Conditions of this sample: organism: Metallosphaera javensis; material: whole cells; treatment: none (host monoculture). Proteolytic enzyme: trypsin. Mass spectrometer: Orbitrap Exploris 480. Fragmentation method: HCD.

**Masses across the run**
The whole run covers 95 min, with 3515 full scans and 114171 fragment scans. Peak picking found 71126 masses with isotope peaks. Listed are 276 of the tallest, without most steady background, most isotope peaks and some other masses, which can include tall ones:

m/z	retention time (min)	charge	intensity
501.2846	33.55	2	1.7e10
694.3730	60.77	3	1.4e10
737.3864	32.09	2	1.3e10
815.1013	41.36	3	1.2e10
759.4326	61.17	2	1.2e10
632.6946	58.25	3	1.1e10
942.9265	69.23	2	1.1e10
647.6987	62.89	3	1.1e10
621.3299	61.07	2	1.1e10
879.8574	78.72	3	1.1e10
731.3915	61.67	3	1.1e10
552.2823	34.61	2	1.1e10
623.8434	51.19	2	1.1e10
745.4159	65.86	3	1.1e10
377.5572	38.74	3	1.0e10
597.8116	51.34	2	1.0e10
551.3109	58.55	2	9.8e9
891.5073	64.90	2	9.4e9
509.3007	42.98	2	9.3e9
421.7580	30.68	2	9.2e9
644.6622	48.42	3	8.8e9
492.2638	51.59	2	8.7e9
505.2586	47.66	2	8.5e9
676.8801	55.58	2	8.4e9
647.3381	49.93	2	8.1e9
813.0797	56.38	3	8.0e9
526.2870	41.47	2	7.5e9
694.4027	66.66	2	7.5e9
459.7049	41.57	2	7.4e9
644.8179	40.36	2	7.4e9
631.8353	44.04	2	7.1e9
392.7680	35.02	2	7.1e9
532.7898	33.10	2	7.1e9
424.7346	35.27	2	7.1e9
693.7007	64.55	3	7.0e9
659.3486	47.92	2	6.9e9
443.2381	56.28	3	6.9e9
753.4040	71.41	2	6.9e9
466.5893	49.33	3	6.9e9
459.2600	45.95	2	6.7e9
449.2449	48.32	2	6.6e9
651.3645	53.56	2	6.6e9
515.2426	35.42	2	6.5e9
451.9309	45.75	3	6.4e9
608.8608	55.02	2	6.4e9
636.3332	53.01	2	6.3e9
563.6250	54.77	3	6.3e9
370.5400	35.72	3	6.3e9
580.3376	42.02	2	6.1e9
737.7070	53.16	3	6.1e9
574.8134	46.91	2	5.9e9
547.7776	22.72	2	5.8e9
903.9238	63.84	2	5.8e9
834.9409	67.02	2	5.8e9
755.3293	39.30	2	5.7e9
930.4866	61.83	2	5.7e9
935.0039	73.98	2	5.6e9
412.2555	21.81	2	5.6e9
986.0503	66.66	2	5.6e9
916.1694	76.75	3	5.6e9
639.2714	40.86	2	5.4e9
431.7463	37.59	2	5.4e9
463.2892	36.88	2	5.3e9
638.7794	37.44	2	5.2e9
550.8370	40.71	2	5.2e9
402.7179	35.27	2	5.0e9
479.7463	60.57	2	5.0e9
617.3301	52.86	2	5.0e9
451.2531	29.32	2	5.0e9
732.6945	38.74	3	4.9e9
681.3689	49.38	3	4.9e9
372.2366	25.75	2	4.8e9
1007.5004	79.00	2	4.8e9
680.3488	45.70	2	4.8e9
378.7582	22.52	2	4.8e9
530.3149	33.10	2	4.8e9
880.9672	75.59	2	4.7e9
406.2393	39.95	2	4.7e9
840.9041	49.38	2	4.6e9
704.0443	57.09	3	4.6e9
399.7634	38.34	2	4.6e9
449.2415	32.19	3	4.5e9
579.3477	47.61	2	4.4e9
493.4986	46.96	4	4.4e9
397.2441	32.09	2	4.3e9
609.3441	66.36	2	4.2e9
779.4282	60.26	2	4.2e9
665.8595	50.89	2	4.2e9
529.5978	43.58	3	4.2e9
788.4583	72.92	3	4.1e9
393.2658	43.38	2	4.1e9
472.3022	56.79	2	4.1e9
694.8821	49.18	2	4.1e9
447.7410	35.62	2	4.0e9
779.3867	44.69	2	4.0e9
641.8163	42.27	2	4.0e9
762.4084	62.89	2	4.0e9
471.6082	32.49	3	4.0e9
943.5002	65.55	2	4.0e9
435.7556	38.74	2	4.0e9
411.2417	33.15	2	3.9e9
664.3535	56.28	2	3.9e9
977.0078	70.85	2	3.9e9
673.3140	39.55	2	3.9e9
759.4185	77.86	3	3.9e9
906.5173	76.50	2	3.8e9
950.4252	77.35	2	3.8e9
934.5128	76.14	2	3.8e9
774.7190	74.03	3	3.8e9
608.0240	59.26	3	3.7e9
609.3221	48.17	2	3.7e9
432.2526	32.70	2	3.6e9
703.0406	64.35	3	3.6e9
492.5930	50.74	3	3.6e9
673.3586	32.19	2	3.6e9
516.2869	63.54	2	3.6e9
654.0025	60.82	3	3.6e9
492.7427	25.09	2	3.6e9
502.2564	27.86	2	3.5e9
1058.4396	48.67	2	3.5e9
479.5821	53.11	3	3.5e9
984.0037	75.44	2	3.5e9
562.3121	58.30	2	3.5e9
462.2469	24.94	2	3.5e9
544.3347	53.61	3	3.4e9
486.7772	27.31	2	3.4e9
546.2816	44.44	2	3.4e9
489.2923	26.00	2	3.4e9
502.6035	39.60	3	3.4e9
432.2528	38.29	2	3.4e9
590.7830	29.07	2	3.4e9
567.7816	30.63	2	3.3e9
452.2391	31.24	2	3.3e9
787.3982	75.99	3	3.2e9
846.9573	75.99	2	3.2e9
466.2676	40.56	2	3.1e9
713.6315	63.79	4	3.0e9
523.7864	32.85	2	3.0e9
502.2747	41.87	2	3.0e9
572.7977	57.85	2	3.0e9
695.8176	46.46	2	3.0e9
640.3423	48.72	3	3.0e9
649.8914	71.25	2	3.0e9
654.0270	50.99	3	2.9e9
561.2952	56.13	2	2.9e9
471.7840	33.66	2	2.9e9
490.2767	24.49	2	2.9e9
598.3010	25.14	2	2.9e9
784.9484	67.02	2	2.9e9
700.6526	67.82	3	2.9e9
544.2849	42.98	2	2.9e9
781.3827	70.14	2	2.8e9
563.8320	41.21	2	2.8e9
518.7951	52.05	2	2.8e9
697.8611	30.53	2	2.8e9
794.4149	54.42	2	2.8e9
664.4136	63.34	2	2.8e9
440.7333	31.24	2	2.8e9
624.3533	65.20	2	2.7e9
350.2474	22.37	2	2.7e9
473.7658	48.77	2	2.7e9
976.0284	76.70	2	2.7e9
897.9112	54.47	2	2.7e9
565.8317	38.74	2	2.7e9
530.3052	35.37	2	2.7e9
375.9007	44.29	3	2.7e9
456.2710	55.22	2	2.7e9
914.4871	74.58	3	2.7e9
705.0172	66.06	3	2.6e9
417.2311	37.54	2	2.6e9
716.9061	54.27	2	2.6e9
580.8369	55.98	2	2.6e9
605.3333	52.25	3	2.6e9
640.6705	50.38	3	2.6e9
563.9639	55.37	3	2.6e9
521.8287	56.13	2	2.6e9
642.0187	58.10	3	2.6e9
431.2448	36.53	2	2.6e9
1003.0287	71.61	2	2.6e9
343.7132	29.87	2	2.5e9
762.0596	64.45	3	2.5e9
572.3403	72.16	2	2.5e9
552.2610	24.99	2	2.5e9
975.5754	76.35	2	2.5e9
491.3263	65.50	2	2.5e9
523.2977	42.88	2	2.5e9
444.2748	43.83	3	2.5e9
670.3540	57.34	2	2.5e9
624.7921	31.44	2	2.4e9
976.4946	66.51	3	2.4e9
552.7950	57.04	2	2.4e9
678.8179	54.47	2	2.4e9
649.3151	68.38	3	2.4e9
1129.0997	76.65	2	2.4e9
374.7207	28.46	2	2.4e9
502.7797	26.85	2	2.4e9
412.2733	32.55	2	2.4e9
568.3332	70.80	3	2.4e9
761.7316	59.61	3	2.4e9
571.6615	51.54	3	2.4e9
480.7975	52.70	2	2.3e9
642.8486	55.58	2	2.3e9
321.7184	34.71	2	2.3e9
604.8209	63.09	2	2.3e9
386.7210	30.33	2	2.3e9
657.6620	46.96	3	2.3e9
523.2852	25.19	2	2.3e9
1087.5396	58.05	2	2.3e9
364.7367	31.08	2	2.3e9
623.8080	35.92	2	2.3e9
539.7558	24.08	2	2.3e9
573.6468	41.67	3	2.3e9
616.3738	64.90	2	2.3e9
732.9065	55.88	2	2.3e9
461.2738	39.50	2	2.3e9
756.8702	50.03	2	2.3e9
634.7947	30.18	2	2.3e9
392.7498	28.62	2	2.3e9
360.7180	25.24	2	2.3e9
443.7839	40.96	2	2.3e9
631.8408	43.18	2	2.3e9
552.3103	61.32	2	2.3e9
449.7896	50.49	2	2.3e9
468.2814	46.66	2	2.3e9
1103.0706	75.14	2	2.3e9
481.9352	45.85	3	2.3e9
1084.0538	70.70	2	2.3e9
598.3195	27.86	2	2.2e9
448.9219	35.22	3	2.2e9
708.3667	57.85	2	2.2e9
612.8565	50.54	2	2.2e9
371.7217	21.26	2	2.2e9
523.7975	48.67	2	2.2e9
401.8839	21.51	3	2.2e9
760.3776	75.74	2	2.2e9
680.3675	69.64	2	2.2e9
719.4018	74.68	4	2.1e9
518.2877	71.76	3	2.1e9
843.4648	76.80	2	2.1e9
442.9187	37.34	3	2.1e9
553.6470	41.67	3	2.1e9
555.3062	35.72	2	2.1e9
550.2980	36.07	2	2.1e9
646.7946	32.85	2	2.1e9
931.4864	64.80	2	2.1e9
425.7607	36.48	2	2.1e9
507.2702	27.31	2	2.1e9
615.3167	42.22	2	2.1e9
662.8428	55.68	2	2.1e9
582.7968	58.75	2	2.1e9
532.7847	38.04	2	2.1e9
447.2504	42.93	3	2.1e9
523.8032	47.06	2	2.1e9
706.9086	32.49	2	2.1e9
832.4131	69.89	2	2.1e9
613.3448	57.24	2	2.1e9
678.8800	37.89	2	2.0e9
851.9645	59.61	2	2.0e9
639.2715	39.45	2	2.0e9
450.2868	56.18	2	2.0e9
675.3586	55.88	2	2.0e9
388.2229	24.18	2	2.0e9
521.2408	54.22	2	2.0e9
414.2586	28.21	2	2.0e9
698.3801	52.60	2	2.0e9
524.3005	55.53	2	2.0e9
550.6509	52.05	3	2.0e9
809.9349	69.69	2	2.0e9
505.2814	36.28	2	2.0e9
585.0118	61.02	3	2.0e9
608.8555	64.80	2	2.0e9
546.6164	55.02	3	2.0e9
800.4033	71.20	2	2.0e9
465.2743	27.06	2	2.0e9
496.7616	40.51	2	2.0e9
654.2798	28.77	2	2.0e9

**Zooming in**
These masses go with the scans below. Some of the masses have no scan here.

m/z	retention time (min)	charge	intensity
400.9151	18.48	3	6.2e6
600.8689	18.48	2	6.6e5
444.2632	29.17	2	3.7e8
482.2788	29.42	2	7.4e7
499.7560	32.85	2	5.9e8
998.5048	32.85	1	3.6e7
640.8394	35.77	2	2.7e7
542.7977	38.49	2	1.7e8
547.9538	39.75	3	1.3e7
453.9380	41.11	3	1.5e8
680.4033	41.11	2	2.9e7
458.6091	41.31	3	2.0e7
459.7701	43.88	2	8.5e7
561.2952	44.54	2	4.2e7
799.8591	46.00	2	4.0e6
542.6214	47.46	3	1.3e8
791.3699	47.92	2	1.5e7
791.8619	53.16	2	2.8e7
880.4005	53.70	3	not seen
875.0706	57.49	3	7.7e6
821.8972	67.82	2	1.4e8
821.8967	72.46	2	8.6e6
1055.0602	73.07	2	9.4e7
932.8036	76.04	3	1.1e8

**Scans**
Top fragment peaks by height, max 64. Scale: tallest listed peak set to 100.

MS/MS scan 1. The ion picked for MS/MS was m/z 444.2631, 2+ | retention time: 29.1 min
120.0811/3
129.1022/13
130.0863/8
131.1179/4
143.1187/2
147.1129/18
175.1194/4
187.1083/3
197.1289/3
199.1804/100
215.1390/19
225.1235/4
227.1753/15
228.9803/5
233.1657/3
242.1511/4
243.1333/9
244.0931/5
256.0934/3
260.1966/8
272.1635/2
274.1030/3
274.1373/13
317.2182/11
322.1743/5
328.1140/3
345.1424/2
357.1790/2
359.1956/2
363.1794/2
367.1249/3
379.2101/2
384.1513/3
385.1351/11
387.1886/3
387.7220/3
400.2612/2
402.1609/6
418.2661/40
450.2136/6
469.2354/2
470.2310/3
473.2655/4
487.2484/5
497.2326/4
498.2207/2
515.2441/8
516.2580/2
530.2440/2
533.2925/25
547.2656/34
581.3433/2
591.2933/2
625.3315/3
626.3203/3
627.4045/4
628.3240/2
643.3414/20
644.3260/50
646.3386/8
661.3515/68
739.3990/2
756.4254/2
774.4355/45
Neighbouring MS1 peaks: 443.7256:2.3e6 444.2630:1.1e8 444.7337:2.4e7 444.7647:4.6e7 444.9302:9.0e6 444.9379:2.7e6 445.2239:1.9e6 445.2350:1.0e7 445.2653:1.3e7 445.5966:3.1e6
Peptide candidates:
#1 LLQDTGLK (very high, 99%)
Fragment matches: y1 at 147.1129; y2 at 260.1966; y3 at 317.2182; y4 at 418.2661; y5 at 533.2925; y6 at 661.3515; y7 at 774.4355; y7 2+ at 387.7220; b2 at 227.1753; b6 at 628.3240; y1-H2O at 129.1022; y1-NH3 at 130.0863; y6-H2O at 643.3414; y6-NH3 at 644.3260; y6-H2O 2+ at 322.1743; y7-H2O at 756.4254; y7-NH3 2+ at 379.2101; a2 at 199.1804; int(LQ) at 242.1511; int(QD) at 244.0931; int(DTG-H2O) at 256.0934; int(DTG) at 274.1030; int(QDT) at 345.1424; int(LQD) at 357.1790; int(DTGL) at 387.1886; int(QDTG) at 402.1609

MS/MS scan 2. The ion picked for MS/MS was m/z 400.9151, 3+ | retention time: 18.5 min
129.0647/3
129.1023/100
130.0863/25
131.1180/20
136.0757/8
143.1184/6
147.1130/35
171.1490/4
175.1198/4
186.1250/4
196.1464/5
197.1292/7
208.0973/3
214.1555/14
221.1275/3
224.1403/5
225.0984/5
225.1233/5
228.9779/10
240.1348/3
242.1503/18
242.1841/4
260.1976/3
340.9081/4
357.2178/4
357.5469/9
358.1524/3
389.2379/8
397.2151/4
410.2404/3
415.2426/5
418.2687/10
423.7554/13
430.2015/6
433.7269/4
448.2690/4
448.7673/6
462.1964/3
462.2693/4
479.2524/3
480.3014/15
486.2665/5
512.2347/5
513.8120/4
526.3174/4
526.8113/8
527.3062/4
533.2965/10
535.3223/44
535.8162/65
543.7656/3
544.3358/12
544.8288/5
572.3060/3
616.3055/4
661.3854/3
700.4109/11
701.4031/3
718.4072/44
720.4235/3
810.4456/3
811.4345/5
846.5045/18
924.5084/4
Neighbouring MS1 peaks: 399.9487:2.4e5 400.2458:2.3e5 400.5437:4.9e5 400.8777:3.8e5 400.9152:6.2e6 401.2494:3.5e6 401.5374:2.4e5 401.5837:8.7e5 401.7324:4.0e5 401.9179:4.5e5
Peptide candidates:
#1 IQIKGKDGTIK (very high, 99%)
Fragment matches: y1 at 147.1130; y2 at 260.1976; y4 at 418.2687; y5 at 533.2965; y6 at 661.3854; y7 at 718.4072; y8 at 846.5045; y8 2+ at 423.7554; y9 2+ at 480.3014; y10 2+ at 544.3358; b2 at 242.1503; y1-H2O at 129.1023; y1-NH3 at 130.0863; y7-H2O at 700.4109; y8-NH3 2+ at 415.2426; y10-H2O 2+ at 535.3223; y10-NH3 2+ at 535.8162; b2-H2O at 224.1403; b2-NH3 at 225.1233; b9-NH3 at 924.5084; b9-H2O 2+ at 462.2693; a2 at 214.1555; int(KG) at 186.1250

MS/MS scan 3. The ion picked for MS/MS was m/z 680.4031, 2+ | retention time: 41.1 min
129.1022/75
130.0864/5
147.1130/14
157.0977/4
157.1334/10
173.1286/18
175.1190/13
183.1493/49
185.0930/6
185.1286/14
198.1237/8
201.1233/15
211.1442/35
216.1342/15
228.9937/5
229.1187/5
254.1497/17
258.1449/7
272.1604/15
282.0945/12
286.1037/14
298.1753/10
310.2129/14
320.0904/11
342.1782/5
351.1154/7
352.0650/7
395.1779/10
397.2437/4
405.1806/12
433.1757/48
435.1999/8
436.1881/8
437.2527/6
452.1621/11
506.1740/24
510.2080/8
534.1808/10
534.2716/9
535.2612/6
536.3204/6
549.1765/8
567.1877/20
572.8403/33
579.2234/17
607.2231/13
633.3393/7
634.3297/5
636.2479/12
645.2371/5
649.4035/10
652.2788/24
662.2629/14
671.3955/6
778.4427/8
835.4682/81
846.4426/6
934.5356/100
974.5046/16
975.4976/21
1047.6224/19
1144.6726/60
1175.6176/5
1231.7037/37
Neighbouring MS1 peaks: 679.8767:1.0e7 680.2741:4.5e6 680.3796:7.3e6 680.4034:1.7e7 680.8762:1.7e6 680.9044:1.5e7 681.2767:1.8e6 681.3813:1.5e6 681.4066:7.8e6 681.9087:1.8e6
Peptide candidates:
#1 KSPIVGELVVYR (very high, 99%)
Fragment matches: y1 at 175.1190; y3 at 437.2527; y4 at 536.3204; y5 at 649.4035; y6 at 778.4427; y7 at 835.4682; y8 at 934.5356; y9 at 1047.6224; y10 at 1144.6726; y10 2+ at 572.8403; y11 at 1231.7037; b2 at 216.1342; b2-H2O at 198.1237; precursor-H2O 2+ at 671.3955; int(SPI) at 298.1753; int(PIV) at 310.2129; int(SPIV) at 397.2437
Probably mixed in: LASIGANVVVC(+57.02)QK (2+, m/z 679.87): y1 at 147.1130; b2 at 185.1286; b3 at 272.1604; y3 at 435.1999; y4 at 534.2716; y5 at 633.3393; y9 at 974.5046

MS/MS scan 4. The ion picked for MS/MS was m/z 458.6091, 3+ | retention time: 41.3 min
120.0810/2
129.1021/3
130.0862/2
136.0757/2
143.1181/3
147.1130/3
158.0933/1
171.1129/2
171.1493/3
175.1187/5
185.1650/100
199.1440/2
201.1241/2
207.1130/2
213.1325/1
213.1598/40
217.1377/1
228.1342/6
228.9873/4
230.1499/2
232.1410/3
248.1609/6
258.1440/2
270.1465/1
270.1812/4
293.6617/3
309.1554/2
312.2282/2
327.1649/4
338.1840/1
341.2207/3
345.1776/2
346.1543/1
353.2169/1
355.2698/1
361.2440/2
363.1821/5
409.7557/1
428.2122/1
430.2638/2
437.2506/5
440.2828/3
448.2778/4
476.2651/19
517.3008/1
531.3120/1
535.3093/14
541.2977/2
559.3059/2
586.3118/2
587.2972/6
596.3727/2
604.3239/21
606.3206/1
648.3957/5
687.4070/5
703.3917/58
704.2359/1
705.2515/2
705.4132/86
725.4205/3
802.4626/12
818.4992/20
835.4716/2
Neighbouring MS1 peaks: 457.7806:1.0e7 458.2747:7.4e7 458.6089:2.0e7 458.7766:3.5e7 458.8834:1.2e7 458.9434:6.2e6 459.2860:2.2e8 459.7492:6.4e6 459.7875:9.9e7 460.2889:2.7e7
Peptide candidates:
#1 K(+14.02)SPIVGELVVYR (low, 40%)
Fragment matches: y1 at 175.1187; y2 at 338.1840; y3 at 437.2506; y7 at 835.4716; b2 at 230.1499; b4 at 440.2828; b5 2+ at 270.1812; b6 at 596.3727; b7 at 725.4205; y1-NH3 at 158.0933; precursor 2+ at 687.4070; imm(Y) at 136.0757

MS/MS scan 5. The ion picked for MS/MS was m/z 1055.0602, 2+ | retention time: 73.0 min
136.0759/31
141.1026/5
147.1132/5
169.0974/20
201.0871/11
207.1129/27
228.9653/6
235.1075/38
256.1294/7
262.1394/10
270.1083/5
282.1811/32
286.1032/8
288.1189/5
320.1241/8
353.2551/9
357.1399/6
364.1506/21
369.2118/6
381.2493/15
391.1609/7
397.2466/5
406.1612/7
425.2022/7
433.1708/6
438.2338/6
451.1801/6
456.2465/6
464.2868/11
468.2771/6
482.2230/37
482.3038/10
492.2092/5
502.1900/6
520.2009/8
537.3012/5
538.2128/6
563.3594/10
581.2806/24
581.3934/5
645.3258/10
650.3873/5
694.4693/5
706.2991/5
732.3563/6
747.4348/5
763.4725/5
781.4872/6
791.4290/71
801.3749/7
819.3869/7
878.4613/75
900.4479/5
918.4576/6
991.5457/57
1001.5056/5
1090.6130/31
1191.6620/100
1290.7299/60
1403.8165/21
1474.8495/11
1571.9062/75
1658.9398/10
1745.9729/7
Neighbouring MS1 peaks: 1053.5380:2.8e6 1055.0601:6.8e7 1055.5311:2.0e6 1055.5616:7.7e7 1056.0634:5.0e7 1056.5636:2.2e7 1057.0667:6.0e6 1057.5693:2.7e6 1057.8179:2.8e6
Peptide candidates:
#1 YAESSPALVTVISPIVGYDK (very high, 99%)
Fragment matches: y1 at 147.1132; y2 at 262.1394; y3 at 425.2022; y4 at 482.2230; y7 at 791.4290; y8 at 878.4613; y9 at 991.5457; y10 at 1090.6130; y11 at 1191.6620; y12 at 1290.7299; y13 at 1403.8165; y14 at 1474.8495; y15 at 1571.9062; y16 at 1658.9398; y17 at 1745.9729; b2 at 235.1075; b3 at 364.1506; b4 at 451.1801; b5 at 538.2128; b7 at 706.2991; b8 at 819.3869; b9 at 918.4576; y10-NH3 2+ at 537.3012; b4-H2O at 433.1708; b5-H2O at 520.2009; b8-H2O at 801.3749; b9-H2O at 900.4479; a2 at 207.1129; int(PA-CO) at 141.1026; int(PA) at 169.0974; int(AE) at 201.0871; int(SPA) at 256.1294; int(AES-H2O) at 270.1083; int(PAL) at 282.1811; int(AES) at 288.1189; int(SPAL) at 369.2118; int(PALV) at 381.2493; int(VISP) at 397.2466; int(PIVGYD) at 645.3258; imm(Y) at 136.0759

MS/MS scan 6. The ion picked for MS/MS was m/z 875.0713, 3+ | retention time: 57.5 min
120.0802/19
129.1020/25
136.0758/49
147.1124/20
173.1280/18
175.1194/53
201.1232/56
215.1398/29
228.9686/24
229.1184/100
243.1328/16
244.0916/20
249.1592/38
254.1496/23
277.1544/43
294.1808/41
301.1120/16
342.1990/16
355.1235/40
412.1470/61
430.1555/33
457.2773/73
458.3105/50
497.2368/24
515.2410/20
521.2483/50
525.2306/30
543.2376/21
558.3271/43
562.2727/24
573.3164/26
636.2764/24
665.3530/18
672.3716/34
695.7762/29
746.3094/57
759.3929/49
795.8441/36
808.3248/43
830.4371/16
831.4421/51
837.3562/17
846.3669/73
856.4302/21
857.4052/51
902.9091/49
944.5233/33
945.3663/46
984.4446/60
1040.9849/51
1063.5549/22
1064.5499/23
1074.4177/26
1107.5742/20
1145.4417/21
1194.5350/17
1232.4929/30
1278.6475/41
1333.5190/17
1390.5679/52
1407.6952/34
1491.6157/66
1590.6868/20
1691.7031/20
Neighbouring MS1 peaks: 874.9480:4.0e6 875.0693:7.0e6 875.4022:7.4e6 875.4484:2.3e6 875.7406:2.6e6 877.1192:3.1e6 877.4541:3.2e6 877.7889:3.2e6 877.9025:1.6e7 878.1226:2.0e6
Peptide candidates:
#1 EDQGILYLTVTGTSAEHGDDGMTGR (very high, 99%)
Fragment matches: y1 at 175.1194; y5 at 521.2483; y6 at 636.2764; y8 at 808.3248; y9 at 945.3663; y10 at 1074.4177; y11 at 1145.4417; y12 at 1232.4929; y13 at 1333.5190; y14 at 1390.5679; y14 2+ at 695.7762; y15 at 1491.6157; y15 2+ at 746.3094; y16 at 1590.6868; y16 2+ at 795.8441; y17 at 1691.7031; y17 2+ at 846.3669; y18 2+ at 902.9091; y19 2+ at 984.4446; y20 2+ at 1040.9849; b4 at 430.1555; b5 at 543.2376; y17-H2O 2+ at 837.3562; b3-H2O at 355.1235; b4-H2O at 412.1470; b5-H2O at 525.2306; int(TV-CO) at 173.1280; int(TV) at 201.1232; int(LT) at 215.1398; int(DQ) at 244.0916; int(LY-CO) at 249.1592; int(LY) at 277.1544; int(DQG) at 301.1120; imm(Y) at 136.0758

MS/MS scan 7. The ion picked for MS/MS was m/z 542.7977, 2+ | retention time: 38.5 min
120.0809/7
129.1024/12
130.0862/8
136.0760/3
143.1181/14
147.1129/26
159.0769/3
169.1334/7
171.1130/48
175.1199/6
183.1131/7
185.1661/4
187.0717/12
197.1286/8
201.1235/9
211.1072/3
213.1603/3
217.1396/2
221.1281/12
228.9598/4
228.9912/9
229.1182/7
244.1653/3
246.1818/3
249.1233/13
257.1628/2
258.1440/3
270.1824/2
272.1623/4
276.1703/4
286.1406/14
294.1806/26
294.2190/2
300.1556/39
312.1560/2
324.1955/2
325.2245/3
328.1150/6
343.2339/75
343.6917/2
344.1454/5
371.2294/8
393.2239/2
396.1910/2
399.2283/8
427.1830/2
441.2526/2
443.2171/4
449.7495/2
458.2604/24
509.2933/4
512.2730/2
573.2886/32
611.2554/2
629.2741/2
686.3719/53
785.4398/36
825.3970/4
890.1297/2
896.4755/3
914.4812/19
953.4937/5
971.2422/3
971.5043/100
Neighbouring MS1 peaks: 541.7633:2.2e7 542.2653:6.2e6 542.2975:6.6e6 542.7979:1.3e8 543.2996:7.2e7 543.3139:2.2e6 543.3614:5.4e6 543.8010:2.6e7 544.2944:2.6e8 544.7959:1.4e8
Peptide candidates:
#1 IGEVIDDPVK (very high, 99%)
Fragment matches: y1 at 147.1129; y2 at 246.1818; y3 at 343.2339; y4 at 458.2604; y5 at 573.2886; y6 at 686.3719; y6 2+ at 343.6917; y7 at 785.4398; y7 2+ at 393.2239; y8 at 914.4812; y9 at 971.5043; b2 at 171.1130; b3 at 300.1556; b4 at 399.2283; y1-H2O at 129.1024; y1-NH3 at 130.0862; y3-H2O at 325.2245; y8-H2O at 896.4755; y9-H2O at 953.4937; a2 at 143.1181; a3 at 272.1623; a4 at 371.2294; int(GE-CO) at 159.0769; int(PV-CO) at 169.1334; int(VI-CO) at 185.1661; int(GE) at 187.0717; int(PV) at 197.1286; int(EV-CO) at 201.1235; int(EV-H2O) at 211.1072; int(VI) at 213.1603; int(EV) at 229.1182; int(GEV) at 286.1406; int(DPV) at 312.1560; int(DDP) at 328.1150; int(IDD) at 344.1454; int(DDPV) at 427.1830; int(VIDD) at 443.2171

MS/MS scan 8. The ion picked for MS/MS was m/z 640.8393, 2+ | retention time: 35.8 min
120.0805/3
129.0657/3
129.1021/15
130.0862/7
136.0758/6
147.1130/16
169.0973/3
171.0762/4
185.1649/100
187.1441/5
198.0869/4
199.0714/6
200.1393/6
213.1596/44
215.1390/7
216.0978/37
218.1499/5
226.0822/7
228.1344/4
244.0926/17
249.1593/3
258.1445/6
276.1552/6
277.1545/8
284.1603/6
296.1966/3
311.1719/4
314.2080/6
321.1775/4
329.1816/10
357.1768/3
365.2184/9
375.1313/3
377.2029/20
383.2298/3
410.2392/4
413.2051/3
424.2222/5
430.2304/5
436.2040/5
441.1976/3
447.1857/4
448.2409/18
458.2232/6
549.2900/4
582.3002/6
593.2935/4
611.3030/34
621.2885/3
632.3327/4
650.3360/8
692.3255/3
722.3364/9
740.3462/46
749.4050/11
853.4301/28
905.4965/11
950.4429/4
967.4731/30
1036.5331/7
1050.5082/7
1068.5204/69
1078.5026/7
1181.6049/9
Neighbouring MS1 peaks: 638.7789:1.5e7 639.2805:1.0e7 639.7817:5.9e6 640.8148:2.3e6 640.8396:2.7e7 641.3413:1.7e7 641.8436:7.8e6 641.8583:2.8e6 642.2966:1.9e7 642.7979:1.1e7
Peptide candidates:
#1 VLTNIEYATEK (very high, 99%)
Fragment matches: y1 at 147.1130; y2 at 276.1552; y3 at 377.2029; y4 at 448.2409; y5 at 611.3030; y6 at 740.3462; y7 at 853.4301; y8 at 967.4731; y9 at 1068.5204; y10 at 1181.6049; b2 at 213.1596; b3 at 314.2080; y1-H2O at 129.1021; y1-NH3 at 130.0862; y2-H2O at 258.1445; y4-H2O at 430.2304; y5-H2O at 593.2935; y6-H2O at 722.3364; y8-NH3 at 950.4429; y9-H2O at 1050.5082; y10-H2O 2+ at 582.3002; b3-H2O at 296.1966; b4-H2O at 410.2392; a2 at 185.1649; precursor-NH3 2+ at 632.3327; int(LT-CO) at 187.1441; int(TN-H2O) at 198.0869; int(NI-CO) at 200.1393; int(LT) at 215.1390; int(TN) at 216.0978; int(NI) at 228.1344; int(LTN-H2O) at 311.1719; int(LTN) at 329.1816; int(NIE) at 357.1768; int(TNIE) at 458.2232; imm(Y) at 136.0758

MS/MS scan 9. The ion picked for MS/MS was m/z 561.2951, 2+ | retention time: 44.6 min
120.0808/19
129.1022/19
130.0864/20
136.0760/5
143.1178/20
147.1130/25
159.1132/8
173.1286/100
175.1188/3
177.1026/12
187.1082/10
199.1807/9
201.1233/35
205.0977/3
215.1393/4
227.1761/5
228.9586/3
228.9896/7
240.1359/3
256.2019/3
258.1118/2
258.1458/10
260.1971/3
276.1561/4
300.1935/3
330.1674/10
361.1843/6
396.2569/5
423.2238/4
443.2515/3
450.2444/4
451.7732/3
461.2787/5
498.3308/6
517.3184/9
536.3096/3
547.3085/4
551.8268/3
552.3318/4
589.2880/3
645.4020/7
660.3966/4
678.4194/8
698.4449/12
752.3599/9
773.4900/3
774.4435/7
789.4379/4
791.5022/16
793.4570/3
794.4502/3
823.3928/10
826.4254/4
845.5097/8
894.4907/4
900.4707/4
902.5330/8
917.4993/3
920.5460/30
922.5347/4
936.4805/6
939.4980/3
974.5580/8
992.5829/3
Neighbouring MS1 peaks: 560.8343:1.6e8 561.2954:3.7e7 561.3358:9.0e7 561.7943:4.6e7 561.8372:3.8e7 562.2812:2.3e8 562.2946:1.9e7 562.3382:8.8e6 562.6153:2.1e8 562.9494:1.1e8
Peptide candidates:
#1 GFQELTGELK (high, 95%)
Fragment matches: y1 at 147.1130; y2 at 260.1971; y5 at 547.3085; y6 at 660.3966; y7 at 789.4379; y8 at 917.4993; b2 at 205.0977; y1-H2O at 129.1022; y1-NH3 at 130.0864; y8-NH3 at 900.4707; y8-H2O 2+ at 450.2444; a2 at 177.1026; imm(F) at 120.0808

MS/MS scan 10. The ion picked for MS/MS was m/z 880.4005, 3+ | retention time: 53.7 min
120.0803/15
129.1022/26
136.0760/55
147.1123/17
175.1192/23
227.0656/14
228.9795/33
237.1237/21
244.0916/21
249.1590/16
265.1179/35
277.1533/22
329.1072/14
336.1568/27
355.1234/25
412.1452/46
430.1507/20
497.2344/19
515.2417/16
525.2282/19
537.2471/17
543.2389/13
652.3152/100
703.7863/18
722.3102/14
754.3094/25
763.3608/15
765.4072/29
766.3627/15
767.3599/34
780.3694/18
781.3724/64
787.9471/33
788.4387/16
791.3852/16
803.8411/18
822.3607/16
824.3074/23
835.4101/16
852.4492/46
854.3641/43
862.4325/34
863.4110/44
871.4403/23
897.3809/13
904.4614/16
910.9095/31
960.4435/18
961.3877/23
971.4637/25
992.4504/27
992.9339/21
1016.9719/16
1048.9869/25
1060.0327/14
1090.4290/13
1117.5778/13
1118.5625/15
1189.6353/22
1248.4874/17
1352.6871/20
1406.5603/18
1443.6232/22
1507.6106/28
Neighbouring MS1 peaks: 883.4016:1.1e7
Compared with scan 6, the neutral mass is about 15.99 Da heavier. Recurring here: that scan's b4, b5 and y1. Moved by the same mass: scan 6's y5 to 537.2471, y8 to 824.3074, y10 to 1090.4290, y12 to 1248.4874, y14 to 1406.5603.
Peptide candidates:
#1 EDQGILYLTVTGTSAEHGDDGM(+15.99)TGR (very high, 99%)
Fragment matches: y1 at 175.1192; y5 at 537.2471; y8 at 824.3074; y9 at 961.3877; y10 at 1090.4290; y12 at 1248.4874; y14 at 1406.5603; y14 2+ at 703.7863; y15 at 1507.6106; y15 2+ at 754.3094; y16 2+ at 803.8411; y17 2+ at 854.3641; y18 2+ at 910.9095; y19 2+ at 992.4504; y20 2+ at 1048.9869; b4 at 430.1507; b5 at 543.2389; y9-CH4SO at 897.3809; y15-CH4SO 2+ at 722.3102; y19-CH4SO 2+ at 960.4435; b2-H2O at 227.0656; b3-H2O at 355.1234; b4-H2O at 412.1452; b5-H2O at 525.2282; imm(Y) at 136.0760

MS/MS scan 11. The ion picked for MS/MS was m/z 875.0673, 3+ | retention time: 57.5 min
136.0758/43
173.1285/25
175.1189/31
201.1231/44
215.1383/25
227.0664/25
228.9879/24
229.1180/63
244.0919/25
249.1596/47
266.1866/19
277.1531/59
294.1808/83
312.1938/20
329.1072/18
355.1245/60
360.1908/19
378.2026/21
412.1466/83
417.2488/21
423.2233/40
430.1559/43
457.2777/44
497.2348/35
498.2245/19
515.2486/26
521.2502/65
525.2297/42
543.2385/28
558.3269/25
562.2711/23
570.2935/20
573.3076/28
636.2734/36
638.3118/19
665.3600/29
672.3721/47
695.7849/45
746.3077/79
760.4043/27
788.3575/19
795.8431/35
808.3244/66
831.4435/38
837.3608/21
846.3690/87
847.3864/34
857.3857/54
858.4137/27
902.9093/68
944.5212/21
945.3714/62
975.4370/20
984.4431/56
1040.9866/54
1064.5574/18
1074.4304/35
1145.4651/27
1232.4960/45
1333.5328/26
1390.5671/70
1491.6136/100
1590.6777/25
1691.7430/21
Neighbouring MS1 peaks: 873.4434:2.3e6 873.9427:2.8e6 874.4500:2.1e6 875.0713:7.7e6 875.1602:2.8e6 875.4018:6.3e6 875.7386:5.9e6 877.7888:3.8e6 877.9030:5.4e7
Same precursor as scan 6 and at about the same time. The peaks in common include that scan's y15, y15 2+, y16, y16 2+, y17 2+, y18 2+, y19 2+ and y20 2+.
Peptide candidates:
#1 EDQGILYLTVTGTSAEHGDDGMTGR (very high, 99%)
Fragment matches: y1 at 175.1189; y5 at 521.2502; y6 at 636.2734; y8 at 808.3244; y10 at 1074.4304; y11 at 1145.4651; y12 at 1232.4960; y13 at 1333.5328; y14 at 1390.5671; y14 2+ at 695.7849; y15 at 1491.6136; y15 2+ at 746.3077; y16 at 1590.6777; y16 2+ at 795.8431; y17 at 1691.7430; y17 2+ at 846.3690; y18 2+ at 902.9093; y19 2+ at 984.4431; y20 2+ at 1040.9866; b4 at 430.1559; b5 at 543.2385; y17-H2O 2+ at 837.3608; y19-H2O 2+ at 975.4370; b2-H2O at 227.0664; b3-H2O at 355.1245; b4-H2O at 412.1466; b5-H2O at 525.2297; b6-H2O at 638.3118; a5 at 515.2486; int(TV-CO) at 173.1285; int(TV) at 201.1231; int(LT) at 215.1383; int(DQ) at 244.0919; int(LY-CO) at 249.1596; int(LY) at 277.1531; int(YLT-H2O) at 360.1908; int(YLT) at 378.2026; imm(Y) at 136.0758

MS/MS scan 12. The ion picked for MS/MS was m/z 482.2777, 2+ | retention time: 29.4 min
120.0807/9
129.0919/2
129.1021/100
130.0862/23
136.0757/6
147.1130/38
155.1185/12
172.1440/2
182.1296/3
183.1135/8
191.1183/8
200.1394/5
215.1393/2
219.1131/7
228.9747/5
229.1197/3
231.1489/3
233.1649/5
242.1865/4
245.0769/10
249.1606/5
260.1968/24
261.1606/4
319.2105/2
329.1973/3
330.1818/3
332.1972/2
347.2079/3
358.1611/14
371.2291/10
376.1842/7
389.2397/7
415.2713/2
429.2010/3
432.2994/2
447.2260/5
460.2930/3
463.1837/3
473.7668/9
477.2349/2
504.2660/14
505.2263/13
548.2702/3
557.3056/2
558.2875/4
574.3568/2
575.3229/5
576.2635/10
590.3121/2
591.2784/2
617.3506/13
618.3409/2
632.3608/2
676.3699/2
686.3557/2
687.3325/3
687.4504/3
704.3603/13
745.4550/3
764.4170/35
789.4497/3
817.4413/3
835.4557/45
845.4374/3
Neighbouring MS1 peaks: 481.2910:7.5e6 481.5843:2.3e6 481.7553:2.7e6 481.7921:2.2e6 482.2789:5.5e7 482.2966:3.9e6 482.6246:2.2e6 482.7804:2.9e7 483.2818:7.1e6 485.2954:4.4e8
Peptide candidates:
#1 KAFIDEIK (very high, 99%)
Fragment matches: y1 at 147.1130; y2 at 260.1968; y3 at 389.2397; y4 at 504.2660; y5 at 617.3506; y6 at 764.4170; y7 at 835.4557; b2 at 200.1394; b3 at 347.2079; b4 at 460.2930; b5 at 575.3229; b6 at 704.3603; b7 at 817.4413; y1-H2O at 129.1021; y1-NH3 at 130.0862; y2-H2O at 242.1865; y3-H2O at 371.2291; b2-H2O at 182.1296; b2-NH3 at 183.1135; b3-H2O at 329.1973; b3-NH3 at 330.1818; b5-H2O at 557.3056; b5-NH3 at 558.2875; b6-H2O at 686.3557; b6-NH3 at 687.3325; a2 at 172.1440; a3 at 319.2105; a4 at 432.2994; a6 at 676.3699; a7 at 789.4497; precursor-NH3 2+ at 473.7668; int(AF-CO) at 191.1183; int(AF) at 219.1131; int(ID) at 229.1197; int(FI-CO) at 233.1649; int(DE) at 245.0769; int(FI) at 261.1606; int(AFI) at 332.1972; int(IDE) at 358.1611; int(FID) at 376.1842; int(AFID) at 447.2260; int(FIDE) at 505.2263; imm(F) at 120.0807

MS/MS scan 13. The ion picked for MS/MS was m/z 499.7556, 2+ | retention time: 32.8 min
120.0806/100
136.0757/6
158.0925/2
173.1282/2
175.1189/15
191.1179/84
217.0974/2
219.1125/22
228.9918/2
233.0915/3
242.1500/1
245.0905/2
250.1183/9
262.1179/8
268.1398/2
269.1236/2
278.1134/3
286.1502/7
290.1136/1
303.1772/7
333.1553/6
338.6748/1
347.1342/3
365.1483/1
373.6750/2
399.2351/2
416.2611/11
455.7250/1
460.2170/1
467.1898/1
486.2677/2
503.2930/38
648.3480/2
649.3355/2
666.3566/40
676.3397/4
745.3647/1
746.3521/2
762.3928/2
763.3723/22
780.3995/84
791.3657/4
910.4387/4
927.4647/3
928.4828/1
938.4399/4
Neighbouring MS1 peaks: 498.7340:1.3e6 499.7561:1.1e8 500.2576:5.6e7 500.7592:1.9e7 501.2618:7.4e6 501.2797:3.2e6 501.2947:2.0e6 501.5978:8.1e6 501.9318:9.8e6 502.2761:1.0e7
Peptide candidates:
#1 AFNYSLQR (very high, 99%)
Fragment matches: y1 at 175.1189; y2 at 303.1772; y3 at 416.2611; y4 at 503.2930; y5 at 666.3566; y6 at 780.3995; y7 at 927.4647; b2 at 219.1125; b3 at 333.1553; y1-NH3 at 158.0925; y2-NH3 at 286.1502; y3-NH3 at 399.2351; y4-NH3 at 486.2677; y5-H2O at 648.3480; y5-NH3 at 649.3355; y6-H2O at 762.3928; y6-NH3 at 763.3723; y7-NH3 at 910.4387; y7-NH3 2+ at 455.7250; a2 at 191.1179; int(LQ) at 242.1500; int(NY-CO) at 250.1183; int(FN) at 262.1179; int(NY) at 278.1134; int(NYS-H2O) at 347.1342; int(NYS) at 365.1483; imm(F) at 120.0806; imm(Y) at 136.0757

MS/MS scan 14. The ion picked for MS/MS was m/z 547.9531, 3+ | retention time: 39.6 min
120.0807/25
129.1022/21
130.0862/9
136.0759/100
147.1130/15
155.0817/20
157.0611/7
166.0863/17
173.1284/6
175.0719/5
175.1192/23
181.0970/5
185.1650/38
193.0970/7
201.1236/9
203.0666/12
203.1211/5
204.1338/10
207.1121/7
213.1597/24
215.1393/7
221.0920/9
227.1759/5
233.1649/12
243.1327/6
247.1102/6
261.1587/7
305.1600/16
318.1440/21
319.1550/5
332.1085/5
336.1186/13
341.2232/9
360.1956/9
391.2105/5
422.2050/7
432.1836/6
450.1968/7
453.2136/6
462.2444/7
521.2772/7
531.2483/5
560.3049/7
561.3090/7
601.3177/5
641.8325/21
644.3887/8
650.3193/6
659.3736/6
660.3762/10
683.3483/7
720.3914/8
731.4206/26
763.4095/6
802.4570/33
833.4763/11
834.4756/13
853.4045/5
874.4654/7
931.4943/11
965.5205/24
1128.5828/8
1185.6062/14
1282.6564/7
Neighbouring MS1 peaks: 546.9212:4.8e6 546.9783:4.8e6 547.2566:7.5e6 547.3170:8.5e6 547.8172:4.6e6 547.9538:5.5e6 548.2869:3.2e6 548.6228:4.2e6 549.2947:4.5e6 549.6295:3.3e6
Peptide candidates:
#1 IVM(+15.99)PGYYASFRPPK (very high, 99%)
Fragment matches: y1 at 147.1130; y5 at 644.3887; y6 at 731.4206; y7 at 802.4570; y8 at 965.5205; y9 at 1128.5828; y10 at 1185.6062; y11 at 1282.6564; y11 2+ at 641.8325; b2 at 213.1597; b3 at 360.1956; y1-H2O at 129.1022; y1-NH3 at 130.0862; a2 at 185.1650; int(PG) at 155.0817; int(GY-CO) at 193.0970; int(GY) at 221.0920; int(VM(+15.99)) at 247.1102; int(PGY) at 318.1440; int(SFR) at 391.2105; int(ASFR) at 462.2444; imm(F) at 120.0807; imm(Y) at 136.0759

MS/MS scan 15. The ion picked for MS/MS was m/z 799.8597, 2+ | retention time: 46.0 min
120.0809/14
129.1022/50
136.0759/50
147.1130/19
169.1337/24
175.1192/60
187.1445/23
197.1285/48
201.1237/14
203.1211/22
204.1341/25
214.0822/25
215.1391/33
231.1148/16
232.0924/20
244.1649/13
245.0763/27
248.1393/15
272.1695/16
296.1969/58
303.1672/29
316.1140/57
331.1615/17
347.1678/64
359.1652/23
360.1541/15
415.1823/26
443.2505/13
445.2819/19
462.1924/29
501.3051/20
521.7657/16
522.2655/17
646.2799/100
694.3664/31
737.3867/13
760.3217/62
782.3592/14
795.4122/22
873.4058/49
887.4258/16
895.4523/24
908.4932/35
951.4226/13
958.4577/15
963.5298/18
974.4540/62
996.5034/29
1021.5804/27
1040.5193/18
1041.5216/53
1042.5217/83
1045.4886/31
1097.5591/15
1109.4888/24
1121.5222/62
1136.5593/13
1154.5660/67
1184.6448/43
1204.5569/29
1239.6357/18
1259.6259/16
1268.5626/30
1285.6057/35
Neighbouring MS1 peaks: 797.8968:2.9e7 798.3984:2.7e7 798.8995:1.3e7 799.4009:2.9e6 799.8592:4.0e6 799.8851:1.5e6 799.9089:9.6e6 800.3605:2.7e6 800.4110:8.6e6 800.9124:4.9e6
Peptide candidates:
#1 SSGVM(+15.99)FTLNPSN(+0.98)GDR (very high, 98%)
Fragment matches: y1 at 175.1192; y3 at 347.1678; y4 at 462.1924; y6 at 646.2799; y7 at 760.3217; y8 at 873.4058; y9 at 974.4540; y10 at 1121.5222; y11 at 1268.5626; b3 at 232.0924; b4 at 331.1615; y11-CH4SO at 1204.5569; b3-H2O at 214.0822; a4 at 303.1672; imm(F) at 120.0809

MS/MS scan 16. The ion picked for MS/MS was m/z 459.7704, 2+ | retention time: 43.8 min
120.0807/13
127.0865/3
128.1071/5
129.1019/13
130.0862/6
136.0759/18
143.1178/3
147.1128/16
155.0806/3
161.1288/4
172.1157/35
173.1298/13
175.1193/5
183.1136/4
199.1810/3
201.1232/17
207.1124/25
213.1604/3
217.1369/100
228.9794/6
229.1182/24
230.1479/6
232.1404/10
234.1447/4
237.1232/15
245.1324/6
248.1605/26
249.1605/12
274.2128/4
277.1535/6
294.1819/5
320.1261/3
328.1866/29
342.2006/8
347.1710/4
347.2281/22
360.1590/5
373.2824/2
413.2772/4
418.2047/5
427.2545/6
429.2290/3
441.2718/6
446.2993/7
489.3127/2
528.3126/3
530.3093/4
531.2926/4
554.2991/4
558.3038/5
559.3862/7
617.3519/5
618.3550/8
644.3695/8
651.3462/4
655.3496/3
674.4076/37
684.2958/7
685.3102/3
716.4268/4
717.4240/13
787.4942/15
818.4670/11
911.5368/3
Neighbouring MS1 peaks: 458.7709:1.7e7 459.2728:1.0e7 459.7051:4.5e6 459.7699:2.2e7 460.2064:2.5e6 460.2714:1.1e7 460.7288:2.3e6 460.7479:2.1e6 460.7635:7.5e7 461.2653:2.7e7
Peptide candidates:
#1 MIDLVVTK (very high, 99%)
Fragment matches: y1 at 147.1128; y2 at 248.1605; y3 at 347.2281; y4 at 446.2993; y5 at 559.3862; y6 at 674.4076; y7 at 787.4942; b2 at 245.1324; b3 at 360.1590; y1-H2O at 129.1019; y1-NH3 at 130.0862; y2-H2O at 230.1479; b5-H2O at 554.2991; a2 at 217.1369; int(DLV) at 328.1866; int(IDL) at 342.2006; int(LVVT) at 413.2772; int(DLVV) at 427.2545; int(IDLV) at 441.2718

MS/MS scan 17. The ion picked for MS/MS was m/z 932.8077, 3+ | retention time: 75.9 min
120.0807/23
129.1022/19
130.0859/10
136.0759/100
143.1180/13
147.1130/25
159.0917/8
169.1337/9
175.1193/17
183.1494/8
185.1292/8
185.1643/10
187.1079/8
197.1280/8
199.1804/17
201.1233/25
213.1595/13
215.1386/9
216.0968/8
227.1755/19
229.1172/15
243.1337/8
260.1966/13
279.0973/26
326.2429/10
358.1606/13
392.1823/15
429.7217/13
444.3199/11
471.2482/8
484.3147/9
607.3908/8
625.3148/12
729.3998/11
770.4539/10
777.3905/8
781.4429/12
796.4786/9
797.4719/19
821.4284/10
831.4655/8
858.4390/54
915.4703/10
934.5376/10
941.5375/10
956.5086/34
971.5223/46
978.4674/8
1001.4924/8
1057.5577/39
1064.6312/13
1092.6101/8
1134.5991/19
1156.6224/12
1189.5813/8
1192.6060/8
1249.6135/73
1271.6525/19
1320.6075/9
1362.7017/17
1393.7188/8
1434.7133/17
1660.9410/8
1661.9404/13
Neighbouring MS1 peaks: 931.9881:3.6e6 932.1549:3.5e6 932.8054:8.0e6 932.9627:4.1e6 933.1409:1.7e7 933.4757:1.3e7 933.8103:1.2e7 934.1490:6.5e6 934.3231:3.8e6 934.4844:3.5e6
Peptide candidates:
#1 K(+14.02)LVEMNEIYDIYDVTGEYYALLK (moderate, 75%)
#2 KLVE(+14.02)MNEIYDIYDVTGEYYALLK (very low, 10%)
Too few site-determining ions to place the modification firmly.
Fragment matches (best match): y1 at 147.1130; y2 at 260.1966; y4 at 444.3199; y5 at 607.3908; y6 at 770.4539; y8 at 956.5086; y9 at 1057.5577; y10 at 1156.6224; y11 at 1271.6525; y12 at 1434.7133; b4 at 484.3147; b6 at 729.3998; b7 at 858.4390; b7 2+ at 429.7217; b8 at 971.5223; b9 at 1134.5991; b10 at 1249.6135; b10 2+ at 625.3148; b11 at 1362.7017; y1-H2O at 129.1022; y1-NH3 at 130.0859; b3-H2O 2+ at 169.1337; int(AL) at 185.1292; int(LV-CO) at 185.1643; int(LL-CO) at 199.1804; int(VT) at 201.1233; int(LV) at 213.1595; int(EI-CO) at 215.1386; int(LL) at 227.1755; int(VE) at 229.1172; int(EI) at 243.1337; int(YD) at 279.0973; int(IYD) at 392.1823; imm(Y) at 136.0759

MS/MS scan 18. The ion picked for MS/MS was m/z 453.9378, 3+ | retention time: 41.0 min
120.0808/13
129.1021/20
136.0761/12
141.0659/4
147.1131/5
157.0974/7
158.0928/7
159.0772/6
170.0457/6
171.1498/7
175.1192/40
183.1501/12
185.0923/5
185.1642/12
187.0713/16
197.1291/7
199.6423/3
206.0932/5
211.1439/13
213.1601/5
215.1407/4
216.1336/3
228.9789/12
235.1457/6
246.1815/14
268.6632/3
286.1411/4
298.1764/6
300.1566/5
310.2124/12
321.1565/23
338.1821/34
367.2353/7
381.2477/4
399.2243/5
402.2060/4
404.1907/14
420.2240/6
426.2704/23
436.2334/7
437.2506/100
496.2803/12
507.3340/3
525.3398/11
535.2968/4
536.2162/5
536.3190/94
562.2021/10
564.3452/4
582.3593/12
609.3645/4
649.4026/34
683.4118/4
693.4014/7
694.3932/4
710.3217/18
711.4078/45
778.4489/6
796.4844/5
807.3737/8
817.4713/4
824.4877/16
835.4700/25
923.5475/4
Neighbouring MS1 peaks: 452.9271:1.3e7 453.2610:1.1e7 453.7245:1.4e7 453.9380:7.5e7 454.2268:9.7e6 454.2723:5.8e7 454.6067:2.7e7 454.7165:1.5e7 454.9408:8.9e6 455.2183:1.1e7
The same neutral mass as scan 3, in a different charge state and at about the same time. Shared peaks include scan 3's b2, y1, y3, y4, y5, y6 and y7.
Peptide candidates:
#1 KSPIVGELVVYR (very high, 99%)
Fragment matches: y1 at 175.1192; y2 at 338.1821; y3 at 437.2506; y4 at 536.3190; y4 2+ at 268.6632; y5 at 649.4026; y6 at 778.4489; y7 at 835.4700; b2 at 216.1336; b3 2+ at 157.0974; b4 at 426.2704; b5 at 525.3398; b6 at 582.3593; b7 at 711.4078; b8 at 824.4877; b9 at 923.5475; y1-NH3 at 158.0928; y2-NH3 at 321.1565; y3-NH3 at 420.2240; b5-H2O at 507.3340; b6-H2O at 564.3452; a7 at 683.4118; int(GE-CO) at 159.0772; int(PI-CO) at 183.1501; int(SP) at 185.0923; int(IV-CO) at 185.1642; int(GE) at 187.0713; int(PI) at 211.1439; int(IV) at 213.1601; int(VGE) at 286.1411; int(SPI) at 298.1764; int(GEL) at 300.1566; int(PIV) at 310.2124; int(PIVG) at 367.2353; int(IVGE) at 399.2243; int(PIVGE) at 496.2803; int(PIVGEL) at 609.3645; imm(Y) at 136.0761

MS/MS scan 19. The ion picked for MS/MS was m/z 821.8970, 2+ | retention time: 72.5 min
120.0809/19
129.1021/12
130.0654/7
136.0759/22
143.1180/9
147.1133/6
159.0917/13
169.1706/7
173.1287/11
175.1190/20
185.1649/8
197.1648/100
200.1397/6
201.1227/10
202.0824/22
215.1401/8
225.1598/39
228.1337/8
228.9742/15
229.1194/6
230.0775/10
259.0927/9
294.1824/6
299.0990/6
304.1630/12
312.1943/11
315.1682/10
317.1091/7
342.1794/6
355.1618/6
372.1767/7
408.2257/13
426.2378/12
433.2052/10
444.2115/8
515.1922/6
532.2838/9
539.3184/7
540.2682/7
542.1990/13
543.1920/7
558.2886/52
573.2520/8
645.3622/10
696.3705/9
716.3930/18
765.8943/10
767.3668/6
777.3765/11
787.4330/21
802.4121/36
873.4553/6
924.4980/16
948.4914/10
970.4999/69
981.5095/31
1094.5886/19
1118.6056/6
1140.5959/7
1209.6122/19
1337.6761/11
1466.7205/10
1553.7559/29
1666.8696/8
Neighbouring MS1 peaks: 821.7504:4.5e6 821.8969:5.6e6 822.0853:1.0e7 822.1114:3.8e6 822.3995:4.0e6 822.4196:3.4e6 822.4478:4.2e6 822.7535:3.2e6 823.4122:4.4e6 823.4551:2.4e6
Peptide candidates:
#1 DNSWGIPAPFPGAEGK (very high, 99%)
Fragment matches: y1 at 147.1133; y6 at 558.2886; y8 at 802.4121; y9 at 873.4553; y10 at 970.4999; y12 at 1140.5959; b2 at 230.0775; b3 at 317.1091; y1-H2O at 129.1021; y3-H2O at 315.1682; y5-NH3 at 444.2115; b3-H2O at 299.0990; b5-H2O at 542.1990; a2 at 202.0824; int(PFP) at 342.1794; int(PGAE) at 355.1618; imm(F) at 120.0809; imm(W) at 159.0917

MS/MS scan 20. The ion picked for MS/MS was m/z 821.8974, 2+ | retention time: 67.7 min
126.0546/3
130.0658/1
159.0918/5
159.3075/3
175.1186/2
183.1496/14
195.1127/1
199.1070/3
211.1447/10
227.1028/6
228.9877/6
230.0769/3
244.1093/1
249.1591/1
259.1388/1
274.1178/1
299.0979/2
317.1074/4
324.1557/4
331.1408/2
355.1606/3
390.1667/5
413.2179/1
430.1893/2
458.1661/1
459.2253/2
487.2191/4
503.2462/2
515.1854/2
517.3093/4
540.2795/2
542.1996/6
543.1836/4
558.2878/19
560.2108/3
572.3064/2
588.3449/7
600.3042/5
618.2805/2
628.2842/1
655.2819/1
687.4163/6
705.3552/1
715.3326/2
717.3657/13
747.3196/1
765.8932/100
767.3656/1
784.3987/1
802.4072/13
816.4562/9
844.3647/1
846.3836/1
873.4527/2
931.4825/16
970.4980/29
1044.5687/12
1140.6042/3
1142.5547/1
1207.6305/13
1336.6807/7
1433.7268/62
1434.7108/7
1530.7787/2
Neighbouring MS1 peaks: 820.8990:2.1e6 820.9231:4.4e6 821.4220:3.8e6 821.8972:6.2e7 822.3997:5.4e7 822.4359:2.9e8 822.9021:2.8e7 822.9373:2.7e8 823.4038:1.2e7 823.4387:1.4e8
The same precursor as scan 19, but 5 min earlier. The peaks in common include scan 19's b2, b3, y6, y8, y9, y10 and y12.
Peptide candidates:
#1 DNSWGIPAPFPGAEGK (very high, 99%)
Fragment matches: y6 at 558.2878; y7 at 705.3552; y8 at 802.4072; y9 at 873.4527; y10 at 970.4980; y12 at 1140.6042; b2 at 230.0769; b3 at 317.1074; b5 at 560.2108; y6-H2O at 540.2795; y8-H2O at 784.3987; b3-H2O at 299.0979; b5-H2O at 542.1996; b5-NH3 at 543.1836; b6-H2O at 655.2819; int(SWG) at 331.1408; int(PGAE) at 355.1606; int(PAPF) at 413.2179; imm(W) at 159.0918

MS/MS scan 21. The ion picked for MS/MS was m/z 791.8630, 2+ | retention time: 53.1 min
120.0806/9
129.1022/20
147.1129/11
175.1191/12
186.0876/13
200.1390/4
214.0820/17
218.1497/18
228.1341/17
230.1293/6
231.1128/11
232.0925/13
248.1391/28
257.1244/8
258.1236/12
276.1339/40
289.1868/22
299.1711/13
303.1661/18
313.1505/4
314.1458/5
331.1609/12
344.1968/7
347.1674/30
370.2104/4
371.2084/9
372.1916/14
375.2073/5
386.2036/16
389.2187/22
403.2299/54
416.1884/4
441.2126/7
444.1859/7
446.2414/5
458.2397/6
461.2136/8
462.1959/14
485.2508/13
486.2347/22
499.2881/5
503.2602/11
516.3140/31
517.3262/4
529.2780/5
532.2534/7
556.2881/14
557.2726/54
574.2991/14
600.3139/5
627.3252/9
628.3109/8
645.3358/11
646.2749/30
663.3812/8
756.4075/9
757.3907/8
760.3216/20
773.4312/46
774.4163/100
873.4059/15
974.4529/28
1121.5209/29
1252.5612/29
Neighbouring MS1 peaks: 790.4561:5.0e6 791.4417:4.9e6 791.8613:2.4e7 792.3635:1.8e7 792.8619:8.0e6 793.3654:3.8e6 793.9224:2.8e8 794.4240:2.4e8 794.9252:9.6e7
Against scan 15, this peptide measures about 15.99 Da lighter. The peaks in common include scan 15's b3, b4, y1, y3, y6, y7, y8 and y9. Shifted by that mass: that scan's y11 to 1252.5612.
Peptide candidates:
#1 SSGVMFTLNPSN(+0.98)GDR (moderate, 75%)
Fragment matches: y1 at 175.1191; y3 at 347.1674; y6 at 646.2749; y7 at 760.3216; y8 at 873.4059; y9 at 974.4529; y11 at 1252.5612; b3 at 232.0925; b4 at 331.1609; b11 at 1121.5209; b3-H2O at 214.0820; b4-H2O at 313.1505; b5-H2O at 444.1859; a4 at 303.1661; imm(F) at 120.0806

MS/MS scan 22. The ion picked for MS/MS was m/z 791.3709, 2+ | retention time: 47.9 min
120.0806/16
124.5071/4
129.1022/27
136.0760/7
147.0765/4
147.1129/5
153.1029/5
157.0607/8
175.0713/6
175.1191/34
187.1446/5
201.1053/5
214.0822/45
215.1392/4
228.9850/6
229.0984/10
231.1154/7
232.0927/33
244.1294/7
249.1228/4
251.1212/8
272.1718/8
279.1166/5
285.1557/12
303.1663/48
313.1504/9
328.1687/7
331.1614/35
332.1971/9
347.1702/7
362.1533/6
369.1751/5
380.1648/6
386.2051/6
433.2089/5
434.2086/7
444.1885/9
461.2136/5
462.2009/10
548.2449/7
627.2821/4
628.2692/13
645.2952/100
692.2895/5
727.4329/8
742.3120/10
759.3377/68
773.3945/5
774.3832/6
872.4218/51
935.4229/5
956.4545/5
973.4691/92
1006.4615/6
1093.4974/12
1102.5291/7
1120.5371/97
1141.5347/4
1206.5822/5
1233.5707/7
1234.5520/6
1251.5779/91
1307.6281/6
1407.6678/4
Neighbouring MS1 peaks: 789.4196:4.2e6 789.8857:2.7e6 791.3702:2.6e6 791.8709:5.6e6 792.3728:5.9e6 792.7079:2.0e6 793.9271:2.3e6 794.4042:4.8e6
Relative to scan 15, this peptide measures about 16.98 Da lighter. The peaks in common include that scan's b3, b4, y1 and y3. Moved by the same mass: that scan's y11 to 1251.5779.
Peptide candidates:
#1 SSGVMFTLNPSNGDR (very high, 99%)
Fragment matches: y1 at 175.1191; y3 at 347.1702; y4 at 461.2136; y5 at 548.2449; y6 at 645.2952; y7 at 759.3377; y8 at 872.4218; y9 at 973.4691; y10 at 1120.5371; y11 at 1251.5779; y13 at 1407.6678; b2 at 175.0713; b3 at 232.0927; b4 at 331.1614; b5 at 462.2009; y6-H2O at 627.2821; y6-NH3 at 628.2692; y7-NH3 at 742.3120; y10-H2O at 1102.5291; y11-H2O at 1233.5707; y11-NH3 at 1234.5520; b2-H2O at 157.0607; b3-H2O at 214.0822; b4-H2O at 313.1504; b5-H2O at 444.1885; a2 at 147.0765; a4 at 303.1663; a5 at 434.2086; int(TL-CO) at 187.1446; int(TL) at 215.1392; int(VM) at 231.1154; int(SGV) at 244.1294; int(FT) at 249.1228; int(MF-CO) at 251.1212; int(MF) at 279.1166; int(MFT-H2O) at 362.1533; int(MFT) at 380.1648; imm(F) at 120.0806

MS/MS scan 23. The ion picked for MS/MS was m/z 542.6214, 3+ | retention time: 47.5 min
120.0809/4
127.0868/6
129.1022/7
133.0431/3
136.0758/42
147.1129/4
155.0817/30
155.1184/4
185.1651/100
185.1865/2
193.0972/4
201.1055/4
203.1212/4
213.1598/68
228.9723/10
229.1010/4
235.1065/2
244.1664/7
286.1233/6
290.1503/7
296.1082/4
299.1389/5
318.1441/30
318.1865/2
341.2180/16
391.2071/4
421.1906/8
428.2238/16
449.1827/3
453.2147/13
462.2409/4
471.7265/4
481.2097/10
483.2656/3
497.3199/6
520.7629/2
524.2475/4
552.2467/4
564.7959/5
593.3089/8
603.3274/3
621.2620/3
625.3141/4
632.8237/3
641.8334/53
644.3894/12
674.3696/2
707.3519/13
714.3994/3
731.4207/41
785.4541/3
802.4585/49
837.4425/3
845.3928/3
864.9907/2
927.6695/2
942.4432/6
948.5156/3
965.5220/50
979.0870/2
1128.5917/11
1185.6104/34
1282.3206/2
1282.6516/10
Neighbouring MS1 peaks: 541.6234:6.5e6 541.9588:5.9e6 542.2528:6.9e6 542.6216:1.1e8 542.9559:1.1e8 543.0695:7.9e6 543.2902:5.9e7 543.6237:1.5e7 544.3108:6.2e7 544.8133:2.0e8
Compared with scan 14, this peptide measures about 16.00 Da lighter. Shared peaks include scan 14's y5, y6, y7, y8, y9, y10, y11 and y11 2+.
Peptide candidates:
#1 IVMPGYYASFRPPK (very high, 99%)
Fragment matches: y1 at 147.1129; y2 at 244.1664; y3 at 341.2180; y4 at 497.3199; y5 at 644.3894; y6 at 731.4207; y7 at 802.4585; y8 at 965.5220; y8 2+ at 483.2656; y9 at 1128.5917; y9 2+ at 564.7959; y10 at 1185.6104; y10 2+ at 593.3089; y11 at 1282.6516; y11 2+ at 641.8334; y11 3+ at 428.2238; y12 2+ at 707.3519; b2 at 213.1598; y1-H2O at 129.1022; y6-NH3 at 714.3994; y11-H2O 2+ at 632.8237; a2 at 185.1651; int(PG-CO) at 127.0868; int(PG) at 155.0817; int(MP-CO) at 201.1055; int(MP) at 229.1010; int(YA) at 235.1065; int(MPG) at 286.1233; int(PGY) at 318.1441; int(SFR) at 391.2071; int(MPGY) at 449.1827; int(PGYY) at 481.2097; int(PGYYA) at 552.2467; imm(F) at 120.0809; imm(Y) at 136.0758

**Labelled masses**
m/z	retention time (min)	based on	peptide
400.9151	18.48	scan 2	IQIKGKDGTIK
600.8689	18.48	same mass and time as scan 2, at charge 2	IQIKGKDGTIK
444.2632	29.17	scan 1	LLQDTGLK
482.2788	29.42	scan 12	KAFIDEIK
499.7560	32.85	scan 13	AFNYSLQR
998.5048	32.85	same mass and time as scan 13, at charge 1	AFNYSLQR
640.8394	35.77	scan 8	VLTNIEYATEK
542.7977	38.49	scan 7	IGEVIDDPVK
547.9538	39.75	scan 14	IVM(+15.99)PGYYASFRPPK
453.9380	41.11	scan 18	KSPIVGELVVYR
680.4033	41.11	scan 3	KSPIVGELVVYR
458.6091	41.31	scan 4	K(+14.02)SPIVGELVVYR (only a guess)
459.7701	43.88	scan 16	MIDLVVTK
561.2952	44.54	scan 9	GFQELTGELK
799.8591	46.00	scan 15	SSGVM(+15.99)FTLNPSN(+0.98)GDR
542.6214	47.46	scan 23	IVMPGYYASFRPPK
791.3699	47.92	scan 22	SSGVMFTLNPSNGDR
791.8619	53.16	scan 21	SSGVMFTLNPSN(+0.98)GDR (uncertain)
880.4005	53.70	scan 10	EDQGILYLTVTGTSAEHGDDGM(+15.99)TGR
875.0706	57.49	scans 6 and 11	EDQGILYLTVTGTSAEHGDDGMTGR
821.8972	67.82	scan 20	DNSWGIPAPFPGAEGK
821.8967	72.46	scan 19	DNSWGIPAPFPGAEGK
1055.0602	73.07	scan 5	YAESSPALVTVISPIVGYDK
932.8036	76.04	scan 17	K(+14.02)LVEMNEIYDIYDVTGEYYALLK (site uncertain)